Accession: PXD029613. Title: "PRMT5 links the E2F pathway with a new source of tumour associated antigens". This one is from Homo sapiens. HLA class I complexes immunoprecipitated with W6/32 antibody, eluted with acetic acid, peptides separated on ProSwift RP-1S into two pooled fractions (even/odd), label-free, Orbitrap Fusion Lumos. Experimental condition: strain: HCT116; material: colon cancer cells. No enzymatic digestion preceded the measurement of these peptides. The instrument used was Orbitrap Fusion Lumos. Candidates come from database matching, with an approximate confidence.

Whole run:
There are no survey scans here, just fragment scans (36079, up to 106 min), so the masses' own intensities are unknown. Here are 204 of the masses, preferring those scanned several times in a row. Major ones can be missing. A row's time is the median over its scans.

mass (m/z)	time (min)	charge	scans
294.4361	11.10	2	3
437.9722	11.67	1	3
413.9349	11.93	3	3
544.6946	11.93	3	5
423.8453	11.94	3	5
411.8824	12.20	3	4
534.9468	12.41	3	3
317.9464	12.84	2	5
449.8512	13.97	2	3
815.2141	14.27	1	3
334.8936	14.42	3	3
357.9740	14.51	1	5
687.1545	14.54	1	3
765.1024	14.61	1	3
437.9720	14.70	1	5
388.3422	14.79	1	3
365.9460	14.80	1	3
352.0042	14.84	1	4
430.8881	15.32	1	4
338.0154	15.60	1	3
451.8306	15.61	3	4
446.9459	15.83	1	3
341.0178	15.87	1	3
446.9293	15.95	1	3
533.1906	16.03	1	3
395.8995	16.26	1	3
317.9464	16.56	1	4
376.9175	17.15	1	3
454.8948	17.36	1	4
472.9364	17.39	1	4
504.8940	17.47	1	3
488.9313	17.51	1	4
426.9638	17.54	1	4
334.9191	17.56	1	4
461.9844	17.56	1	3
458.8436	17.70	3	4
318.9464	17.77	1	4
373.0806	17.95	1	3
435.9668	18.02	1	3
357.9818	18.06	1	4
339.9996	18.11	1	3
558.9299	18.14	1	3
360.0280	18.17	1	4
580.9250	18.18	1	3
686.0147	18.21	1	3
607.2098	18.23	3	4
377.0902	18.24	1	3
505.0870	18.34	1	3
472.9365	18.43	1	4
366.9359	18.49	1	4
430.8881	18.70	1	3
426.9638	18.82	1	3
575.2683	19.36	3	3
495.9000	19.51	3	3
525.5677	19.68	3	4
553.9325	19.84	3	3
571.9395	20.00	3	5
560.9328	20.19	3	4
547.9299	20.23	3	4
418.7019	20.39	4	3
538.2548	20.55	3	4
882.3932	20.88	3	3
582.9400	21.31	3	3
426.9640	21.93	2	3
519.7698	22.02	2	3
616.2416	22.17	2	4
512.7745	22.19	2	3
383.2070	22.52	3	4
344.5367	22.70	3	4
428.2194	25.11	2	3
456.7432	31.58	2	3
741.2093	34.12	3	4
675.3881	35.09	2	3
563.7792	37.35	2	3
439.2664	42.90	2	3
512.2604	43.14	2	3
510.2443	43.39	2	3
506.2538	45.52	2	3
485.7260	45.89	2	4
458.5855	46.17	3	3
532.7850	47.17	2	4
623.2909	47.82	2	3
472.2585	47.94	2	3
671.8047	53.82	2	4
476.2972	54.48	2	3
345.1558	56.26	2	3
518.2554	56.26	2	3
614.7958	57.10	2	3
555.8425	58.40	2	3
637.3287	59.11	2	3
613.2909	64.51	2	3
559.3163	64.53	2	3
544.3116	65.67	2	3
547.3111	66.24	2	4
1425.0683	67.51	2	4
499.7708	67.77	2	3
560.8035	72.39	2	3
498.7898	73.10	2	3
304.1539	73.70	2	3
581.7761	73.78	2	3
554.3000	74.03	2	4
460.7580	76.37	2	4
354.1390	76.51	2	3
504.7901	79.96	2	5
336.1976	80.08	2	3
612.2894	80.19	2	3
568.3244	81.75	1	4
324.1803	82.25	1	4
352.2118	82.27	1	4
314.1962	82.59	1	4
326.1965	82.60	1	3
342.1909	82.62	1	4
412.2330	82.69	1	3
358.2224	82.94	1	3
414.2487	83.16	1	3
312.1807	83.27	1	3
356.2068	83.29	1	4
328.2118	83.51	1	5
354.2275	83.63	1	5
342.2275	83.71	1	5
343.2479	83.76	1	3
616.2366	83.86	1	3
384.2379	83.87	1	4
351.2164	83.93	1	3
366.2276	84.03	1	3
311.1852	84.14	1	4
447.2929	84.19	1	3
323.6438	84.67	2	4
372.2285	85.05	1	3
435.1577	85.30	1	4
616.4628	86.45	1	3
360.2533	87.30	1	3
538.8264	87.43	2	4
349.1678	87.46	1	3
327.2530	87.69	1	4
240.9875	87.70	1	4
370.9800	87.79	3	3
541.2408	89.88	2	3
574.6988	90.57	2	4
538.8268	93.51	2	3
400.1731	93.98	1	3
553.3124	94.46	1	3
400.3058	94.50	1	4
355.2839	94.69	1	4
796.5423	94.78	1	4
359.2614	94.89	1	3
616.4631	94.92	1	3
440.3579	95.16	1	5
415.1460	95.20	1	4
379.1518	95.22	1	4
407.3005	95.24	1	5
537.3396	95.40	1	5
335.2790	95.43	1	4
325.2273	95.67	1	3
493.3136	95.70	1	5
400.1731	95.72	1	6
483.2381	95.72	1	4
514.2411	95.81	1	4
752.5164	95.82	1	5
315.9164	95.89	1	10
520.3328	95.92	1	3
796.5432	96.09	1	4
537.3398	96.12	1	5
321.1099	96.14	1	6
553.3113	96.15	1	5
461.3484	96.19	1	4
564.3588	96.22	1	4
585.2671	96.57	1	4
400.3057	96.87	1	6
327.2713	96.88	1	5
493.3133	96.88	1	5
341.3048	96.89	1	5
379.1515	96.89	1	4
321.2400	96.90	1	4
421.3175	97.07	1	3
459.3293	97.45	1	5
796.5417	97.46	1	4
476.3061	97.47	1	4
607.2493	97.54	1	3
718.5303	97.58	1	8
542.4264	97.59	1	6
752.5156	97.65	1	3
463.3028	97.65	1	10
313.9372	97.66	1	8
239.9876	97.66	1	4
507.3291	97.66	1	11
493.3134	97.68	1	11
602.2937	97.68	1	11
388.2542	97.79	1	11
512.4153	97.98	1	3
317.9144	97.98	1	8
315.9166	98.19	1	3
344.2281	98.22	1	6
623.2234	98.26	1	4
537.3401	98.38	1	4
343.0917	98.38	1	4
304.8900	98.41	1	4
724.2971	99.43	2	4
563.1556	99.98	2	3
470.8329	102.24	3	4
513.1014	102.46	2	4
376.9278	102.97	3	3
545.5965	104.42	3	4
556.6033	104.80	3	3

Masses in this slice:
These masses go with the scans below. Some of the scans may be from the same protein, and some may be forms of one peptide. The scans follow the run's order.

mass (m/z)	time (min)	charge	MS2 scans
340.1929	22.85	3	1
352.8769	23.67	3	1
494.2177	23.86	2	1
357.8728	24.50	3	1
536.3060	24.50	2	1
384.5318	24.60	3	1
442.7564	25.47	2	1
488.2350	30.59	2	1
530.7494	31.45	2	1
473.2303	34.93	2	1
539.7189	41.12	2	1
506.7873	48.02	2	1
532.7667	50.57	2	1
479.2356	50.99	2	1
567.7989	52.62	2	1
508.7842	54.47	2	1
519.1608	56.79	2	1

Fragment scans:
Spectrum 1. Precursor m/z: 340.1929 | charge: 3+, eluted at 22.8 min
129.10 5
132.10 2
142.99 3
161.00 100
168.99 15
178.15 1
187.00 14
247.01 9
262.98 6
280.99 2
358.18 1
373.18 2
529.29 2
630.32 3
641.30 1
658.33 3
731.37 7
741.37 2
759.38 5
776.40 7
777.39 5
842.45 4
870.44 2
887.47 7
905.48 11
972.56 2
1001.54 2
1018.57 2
Likeliest peptide: RTDRETKL
Probability: 0.90
Protein: Cyclin-dependent kinase 6 (CDK6, Q00534)
Fragment matches:
b7	887.47
b6	759.38
b5	658.33
parent	1018.57
b7-17	870.44
y1	132.10
b4	529.29
b6-18	741.37
b3	373.18
b5-17	641.30

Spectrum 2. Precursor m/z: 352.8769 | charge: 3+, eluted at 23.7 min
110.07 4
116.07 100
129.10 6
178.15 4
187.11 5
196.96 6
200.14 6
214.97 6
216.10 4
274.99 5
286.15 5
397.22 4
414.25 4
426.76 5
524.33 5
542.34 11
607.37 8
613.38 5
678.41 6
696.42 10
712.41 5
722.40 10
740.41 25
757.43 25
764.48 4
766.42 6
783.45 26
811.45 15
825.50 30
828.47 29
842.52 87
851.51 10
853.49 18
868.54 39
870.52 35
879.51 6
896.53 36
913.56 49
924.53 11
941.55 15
Likeliest peptide: REKKTNLAP
Probability: 0.99
Protein: Replication termination factor 2 (RTF2, Q9BY42)
Fragment matches:
y1	116.07
a7	842.52
a8	913.56
b7	870.52
b6-17	740.41
b6	757.43
b7-17	853.49
b8	941.55
b8-17	924.53
b4	542.34
b2	286.15
b7-18(2+)	426.76
y2	187.11
b4-18	524.33
b3-17	397.22
b3	414.25

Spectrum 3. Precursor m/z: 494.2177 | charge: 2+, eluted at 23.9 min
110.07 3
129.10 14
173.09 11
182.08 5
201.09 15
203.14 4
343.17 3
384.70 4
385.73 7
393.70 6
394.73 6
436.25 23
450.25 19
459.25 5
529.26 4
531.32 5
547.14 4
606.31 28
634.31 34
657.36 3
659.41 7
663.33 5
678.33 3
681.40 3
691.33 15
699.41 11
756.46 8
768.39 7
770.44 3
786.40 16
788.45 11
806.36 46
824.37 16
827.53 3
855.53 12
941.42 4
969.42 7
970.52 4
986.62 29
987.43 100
Likeliest peptide: ARDGPHGDY
Probability: 0.99
Protein: RNA-binding protein 6 (RBM6, P78332)
Fragment matches:
parent	987.43
b8	806.36
b6	634.31
a6	606.31
b7	691.33
y1	182.08
a7	663.33
b3	343.17
H immonium	110.07
Another precursor seems to contribute: AEEKAKEIA [z=2] - b2 201.09, y2 203.14, b5 529.26, y5 531.32, b6 657.36, y6 659.41, b7 786.40, y7 788.45

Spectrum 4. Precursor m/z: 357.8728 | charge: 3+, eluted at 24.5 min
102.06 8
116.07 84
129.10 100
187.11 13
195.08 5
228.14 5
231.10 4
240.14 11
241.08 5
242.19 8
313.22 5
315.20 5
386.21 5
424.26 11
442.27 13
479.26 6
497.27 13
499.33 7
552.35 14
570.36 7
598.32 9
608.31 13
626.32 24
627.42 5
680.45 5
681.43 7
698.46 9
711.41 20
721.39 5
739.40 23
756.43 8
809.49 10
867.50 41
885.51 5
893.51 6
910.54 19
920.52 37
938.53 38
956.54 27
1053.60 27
Likeliest peptide: EEKKELKAP
Probability: 0.90
Protein: Transcription factor E2-alpha (TCF3, P15923)
Fragment matches:
y1	116.07
b7-18	867.50
b8-18	938.53
b8	956.54
b5-18	626.32
b6-18	739.40
b4-18	497.27
internal-ELKA	442.27
y2	187.11
internal-LK	242.19
a1	102.06
internal-KKEL	499.33
y3	315.20
internal-LKA	313.22
b2-18	241.08
b7	885.51
a2	231.10

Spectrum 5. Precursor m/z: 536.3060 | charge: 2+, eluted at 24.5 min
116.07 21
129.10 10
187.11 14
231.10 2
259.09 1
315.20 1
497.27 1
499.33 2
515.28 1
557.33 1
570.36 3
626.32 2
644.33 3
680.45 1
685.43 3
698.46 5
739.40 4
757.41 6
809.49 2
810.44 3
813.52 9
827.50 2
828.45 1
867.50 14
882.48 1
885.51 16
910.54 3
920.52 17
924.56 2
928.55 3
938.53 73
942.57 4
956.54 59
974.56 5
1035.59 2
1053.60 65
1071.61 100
Same neutral mass as scan 4, in a different charge state and at about the same time. Recurring here: that scan's b7, b8, y1, y2 and y3.
Likeliest peptide: EEKKELKAP
Probability: 0.99
Protein: Transcription factor E2-alpha (TCF3, P15923)
Fragment matches:
parent	1071.61
b8-18	938.53
b8	956.54
y1	116.07
b7	885.51
b7-18	867.50
y2	187.11
y7	813.52
b6	757.41
b6-18	739.40
y8	942.57
y6	685.43
a8	928.55
b5	644.33
b5-18	626.32
internal-KKEL	499.33
y8-18	924.56
a2	231.10
b4-18	497.27
y3	315.20
b2	259.09
b4	515.28
y5	557.33

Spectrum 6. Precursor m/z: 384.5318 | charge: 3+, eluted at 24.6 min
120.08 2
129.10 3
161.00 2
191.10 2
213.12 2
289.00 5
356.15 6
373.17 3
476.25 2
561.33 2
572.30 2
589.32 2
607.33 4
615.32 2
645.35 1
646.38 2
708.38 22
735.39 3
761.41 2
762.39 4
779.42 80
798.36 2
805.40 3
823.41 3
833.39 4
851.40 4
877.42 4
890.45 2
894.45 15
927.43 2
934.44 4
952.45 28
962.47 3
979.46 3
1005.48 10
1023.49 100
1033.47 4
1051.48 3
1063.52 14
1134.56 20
Likeliest peptide: KEDFRRETA
Probability: 0.99
Protein: SUN domain-containing protein 2 (SUN2, Q9UH99)
Fragment matches:
y8	1023.49
y6	779.42
y7	894.45
y8-18	1005.48
b3-17	356.15
y6-17	762.39
y7-17	877.42
b3	373.17
F immonium	120.08
internal-FRRE	589.32
y5-17	615.32
y4	476.25
y2	191.10
y6-18	761.41

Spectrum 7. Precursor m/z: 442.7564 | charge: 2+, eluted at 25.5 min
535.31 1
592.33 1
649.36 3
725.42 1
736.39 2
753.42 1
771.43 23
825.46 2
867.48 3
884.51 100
Likeliest peptide: RRAPAGGSL
Probability: 0.60
Protein: Large subunit GTPase 1 homolog (LSG1, Q9H089), if the peptide is right
Fragment matches:
parent	884.51
b7-17	649.36
b8-17	736.39
b8	753.42
b6-17	592.33
b5-17	535.31
a8	725.42

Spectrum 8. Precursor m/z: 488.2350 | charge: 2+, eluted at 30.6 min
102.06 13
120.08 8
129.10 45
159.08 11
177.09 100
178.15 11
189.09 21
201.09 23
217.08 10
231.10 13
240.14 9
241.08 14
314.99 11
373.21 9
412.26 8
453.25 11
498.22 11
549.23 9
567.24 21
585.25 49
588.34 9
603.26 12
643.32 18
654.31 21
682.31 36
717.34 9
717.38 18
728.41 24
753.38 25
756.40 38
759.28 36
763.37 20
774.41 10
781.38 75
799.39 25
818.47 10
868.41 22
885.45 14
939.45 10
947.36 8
Likeliest peptide: EEEKSPVSA
Probability: 0.99
Protein: Krueppel-like factor 10 (KLF10, Q13118)
Fragment matches:
y2	177.09
b7-18	781.38
b5-18	585.25
b6-18	682.31
b7	799.39
b8-18	868.41
y7	717.38
b2-18	241.08
a2	231.10
a1	102.06
b5	603.26
b4-18	498.22
y2-18	159.08
y4	373.21
y6	588.34
internal-KSPV	412.26

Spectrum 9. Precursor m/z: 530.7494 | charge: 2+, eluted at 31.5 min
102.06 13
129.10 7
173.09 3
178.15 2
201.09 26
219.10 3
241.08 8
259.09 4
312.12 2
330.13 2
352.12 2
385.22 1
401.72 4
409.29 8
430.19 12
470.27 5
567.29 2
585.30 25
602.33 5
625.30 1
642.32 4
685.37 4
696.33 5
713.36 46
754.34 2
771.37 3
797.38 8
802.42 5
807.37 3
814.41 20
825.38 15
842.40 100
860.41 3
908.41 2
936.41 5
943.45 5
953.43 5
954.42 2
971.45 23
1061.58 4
Likeliest peptide: AERLDQEEA
Probability: 0.99
Protein: Beclin-1 (BECN1, Q14457)
Fragment matches:
b7	842.40
b6	713.36
b2	201.09
b5	585.30
b8	971.45
a7	814.41
b7-17	825.38
E immonium	102.06
internal-EE-18	241.08
a8	943.45
b4	470.27
b6-17	696.33
b8-18	953.43
a6	685.37
internal-EE	259.09
a2	173.09
y2	219.10
y7	860.41
y3-18	330.13
b5-18	567.29
b8-17	954.42
internal-RLD	385.22

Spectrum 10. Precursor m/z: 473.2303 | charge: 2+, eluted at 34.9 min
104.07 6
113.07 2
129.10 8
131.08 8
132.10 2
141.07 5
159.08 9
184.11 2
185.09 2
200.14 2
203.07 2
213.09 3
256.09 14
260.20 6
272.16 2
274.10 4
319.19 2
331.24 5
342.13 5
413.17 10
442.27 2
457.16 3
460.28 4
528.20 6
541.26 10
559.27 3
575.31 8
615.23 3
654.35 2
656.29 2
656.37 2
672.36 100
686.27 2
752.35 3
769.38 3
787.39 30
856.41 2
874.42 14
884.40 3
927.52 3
Likeliest peptide: ASDPDEAKL
Probability: 0.99
Protein: Protein flightless-1 homolog (FLII, Q13045)
Fragment matches:
y6	672.36
y7	787.39
y8	874.42
b3-18	256.09
internal-PDEAK	541.26
internal-PDEA	413.17
b2	159.08
y5	575.31
a2	131.08
y2	260.20
b2-18	141.07
y3	331.24
internal-PDE	342.13
y4	460.28
b3	274.10
internal-DP	213.09
internal-DPDE	457.16
y7-18	769.38
b6	615.23
y6-18	654.35
internal-AK	200.14
internal-SD	203.07
internal-DP-28	185.09
y8-18	856.41
y4-18	442.27
y1	132.10
b7	686.27

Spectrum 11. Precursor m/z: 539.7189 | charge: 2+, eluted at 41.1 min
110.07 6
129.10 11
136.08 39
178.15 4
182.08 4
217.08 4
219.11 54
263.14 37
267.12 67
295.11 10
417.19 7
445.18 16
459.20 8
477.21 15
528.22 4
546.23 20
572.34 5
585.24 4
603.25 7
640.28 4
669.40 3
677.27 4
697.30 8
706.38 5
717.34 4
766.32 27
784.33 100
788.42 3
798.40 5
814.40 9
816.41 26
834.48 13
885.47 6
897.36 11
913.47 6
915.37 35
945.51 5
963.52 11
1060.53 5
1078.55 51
Likeliest peptide: YMSGYHTGY
Probability: 0.99
Protein: Survival motor neuron protein (SMN1, Q16637)
Fragment matches:
y7	784.33
a2	267.12
Y immonium	136.08
y8	915.37
y7-18	766.32
internal-SGYH	445.18
y4	477.21
b8	897.36
b2	295.11
y6	697.30
y4-18	459.20
H immonium	110.07
y1	182.08
y5	640.28
Another precursor seems to contribute: DEKTKDVPF [z=2] - y2 263.14, y6 706.38, b6 717.34, b7 816.41, y7 834.48, b8 913.47, y8 963.52

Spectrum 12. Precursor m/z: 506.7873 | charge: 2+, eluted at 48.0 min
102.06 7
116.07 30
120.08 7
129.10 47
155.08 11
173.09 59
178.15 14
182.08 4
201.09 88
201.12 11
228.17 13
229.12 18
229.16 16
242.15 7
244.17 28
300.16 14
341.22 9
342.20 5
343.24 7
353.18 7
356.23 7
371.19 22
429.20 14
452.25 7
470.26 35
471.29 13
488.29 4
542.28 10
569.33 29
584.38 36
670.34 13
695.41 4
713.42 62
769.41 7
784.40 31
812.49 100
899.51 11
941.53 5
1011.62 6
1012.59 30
Likeliest peptide: AEVEIQVKP
Probability: 0.99
Protein: Calsyntenin-3 (CLSTN3, Q9BQT9)
Fragment matches:
y7	812.49
b2	201.09
y6	713.42
a2	173.09
y5	584.38
internal-VEIQ	470.26
y1	116.07
y2	244.17
internal-EIQ	371.19
internal-EV	229.12
b3	300.16
b4	429.20
b6	670.34
y4	471.29
internal-VK	228.17
internal-EV-28	201.12
b5	542.28
internal-IQV	341.22
internal-EIQ-18	353.18
b7	769.41
y3	343.24
internal-QVK	356.23
E immonium	102.06
internal-IQ	242.15
internal-VEI	342.20
y8	941.53
y6-18	695.41

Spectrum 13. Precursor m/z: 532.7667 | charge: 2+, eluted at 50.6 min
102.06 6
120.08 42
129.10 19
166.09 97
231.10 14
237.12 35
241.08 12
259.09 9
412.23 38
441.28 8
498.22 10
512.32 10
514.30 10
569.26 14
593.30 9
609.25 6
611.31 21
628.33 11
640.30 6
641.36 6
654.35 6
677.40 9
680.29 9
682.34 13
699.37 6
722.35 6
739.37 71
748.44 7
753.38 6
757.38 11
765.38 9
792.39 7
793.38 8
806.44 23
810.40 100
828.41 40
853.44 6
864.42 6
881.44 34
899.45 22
Likeliest peptide: EEEKLQAAF
Probability: 0.99
Protein: COMM domain-containing protein 10 (COMMD10, Q9Y6G5)
Fragment matches:
b7-18	810.40
y1	166.09
b6-18	739.37
F immonium	120.08
b7	828.41
y2	237.12
b8-18	881.44
y7	806.44
b8	899.45
b5-18	611.31
a2	231.10
b2-18	241.08
b6	757.38
b4-18	498.22
y6	677.40
b2	259.09
internal-KLQA	441.28
a1	102.06

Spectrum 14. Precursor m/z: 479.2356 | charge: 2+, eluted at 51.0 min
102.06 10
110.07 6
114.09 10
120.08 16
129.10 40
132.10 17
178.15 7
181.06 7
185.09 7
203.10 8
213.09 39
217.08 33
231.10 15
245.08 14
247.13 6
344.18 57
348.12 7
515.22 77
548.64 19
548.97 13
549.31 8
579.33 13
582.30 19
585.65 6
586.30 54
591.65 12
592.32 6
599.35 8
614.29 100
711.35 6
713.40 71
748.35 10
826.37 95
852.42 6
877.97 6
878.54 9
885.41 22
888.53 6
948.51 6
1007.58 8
Likeliest peptide: DENRVPDL
Probability: 0.99
Protein: Cullin-4A (CUL4A, Q13619)
Fragment matches:
b5	614.29
b7	826.37
b4	515.22
y6	713.40
y3	344.18
a5	586.30
internal-PD	213.09
a2	217.08
y1	132.10
b2	245.08
y1-18	114.09
E immonium	102.06
y5	599.35
internal-PD-28	185.09
y2	247.13
b6	711.35

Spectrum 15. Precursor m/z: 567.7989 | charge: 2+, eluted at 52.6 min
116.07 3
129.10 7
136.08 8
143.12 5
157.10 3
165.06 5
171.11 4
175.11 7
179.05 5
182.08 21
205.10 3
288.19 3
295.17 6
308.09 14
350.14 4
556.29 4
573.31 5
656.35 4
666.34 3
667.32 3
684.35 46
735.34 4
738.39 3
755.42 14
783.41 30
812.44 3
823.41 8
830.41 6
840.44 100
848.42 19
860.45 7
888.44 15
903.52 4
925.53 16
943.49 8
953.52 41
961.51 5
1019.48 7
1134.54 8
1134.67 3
Likeliest peptide: RLDNGQVGLY
Probability: 0.99
Protein: Protein kinase C and casein kinase substrate in neurons protein 2 (PACSIN2, Q9UNF0)
Fragment matches:
b8	840.44
b6	684.35
b9	953.52
b7	783.41
y1	182.08
a9	925.53
a7	755.42
Y immonium	136.08
b8-17	823.41
internal-VG-28	129.10
y2	295.17
internal-GL-28	143.12
a6	656.35
internal-GL	171.11
b5	556.29
a8	812.44
b6-17	667.32
internal-VG	157.10
b6-18	666.34

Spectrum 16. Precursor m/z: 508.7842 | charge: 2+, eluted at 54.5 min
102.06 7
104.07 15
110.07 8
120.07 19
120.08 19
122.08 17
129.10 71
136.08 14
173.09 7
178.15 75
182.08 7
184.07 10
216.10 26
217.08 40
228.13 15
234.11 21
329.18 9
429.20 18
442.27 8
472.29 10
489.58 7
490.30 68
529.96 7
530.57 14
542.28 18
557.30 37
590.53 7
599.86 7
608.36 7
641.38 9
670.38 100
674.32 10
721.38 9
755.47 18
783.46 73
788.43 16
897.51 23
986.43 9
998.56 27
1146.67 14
Likeliest peptide: KLAEDILNT
Probability: 0.95
Protein: Protein flightless-1 homolog (FLII, Q13045)
Fragment matches:
b6	670.38
b7	783.46
y2-17	217.08
b5	557.30
y2-18	216.10
b8	897.51
y2	234.11
y1	120.07
internal-LAED	429.20
a7	755.47
internal-LN	228.13
y3-18	329.18
b4	442.27
y1-18	102.06

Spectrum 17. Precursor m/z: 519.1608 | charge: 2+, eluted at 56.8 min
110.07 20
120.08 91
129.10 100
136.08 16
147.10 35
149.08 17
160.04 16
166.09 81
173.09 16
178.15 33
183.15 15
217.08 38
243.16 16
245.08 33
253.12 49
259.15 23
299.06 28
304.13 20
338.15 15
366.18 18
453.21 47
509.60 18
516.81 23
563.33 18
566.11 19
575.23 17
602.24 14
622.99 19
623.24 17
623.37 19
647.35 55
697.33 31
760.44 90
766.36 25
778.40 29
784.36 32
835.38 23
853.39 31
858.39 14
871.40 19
Likeliest peptide: unknown

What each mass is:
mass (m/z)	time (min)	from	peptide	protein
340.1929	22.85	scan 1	RTDRETKL	CDK6
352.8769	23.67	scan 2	REKKTNLAP	RTF2
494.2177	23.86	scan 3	ARDGPHGDY	RBM6
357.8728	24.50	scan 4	EEKKELKAP	TCF3
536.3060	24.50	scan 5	EEKKELKAP	TCF3
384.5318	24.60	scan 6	KEDFRRETA	SUN2
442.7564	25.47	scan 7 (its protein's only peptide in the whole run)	RRAPAGGSL (uncertain)	LSG1, if the peptide is right (rests on one peptide)
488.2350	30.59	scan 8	EEEKSPVSA	KLF10
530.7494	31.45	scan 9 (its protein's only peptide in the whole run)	AERLDQEEA	BECN1 (rests on one peptide)
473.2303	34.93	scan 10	ASDPDEAKL	FLII
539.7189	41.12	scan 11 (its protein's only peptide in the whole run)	YMSGYHTGY	SMN1 (rests on one peptide)
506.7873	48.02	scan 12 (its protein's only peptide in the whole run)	AEVEIQVKP	CLSTN3 (rests on one peptide)
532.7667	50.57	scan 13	EEEKLQAAF	COMMD10
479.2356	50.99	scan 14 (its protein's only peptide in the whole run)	DENRVPDL	CUL4A (rests on one peptide)
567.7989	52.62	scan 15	RLDNGQVGLY	PACSIN2
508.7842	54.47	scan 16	KLAEDILNT	FLII
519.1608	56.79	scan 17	no label	-

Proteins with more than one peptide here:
- Scans 10 and 16: 2 peptides of Protein flightless-1 homolog (FLII, Q13045). These scans cover residues 1108-1123 of its 1269 residues.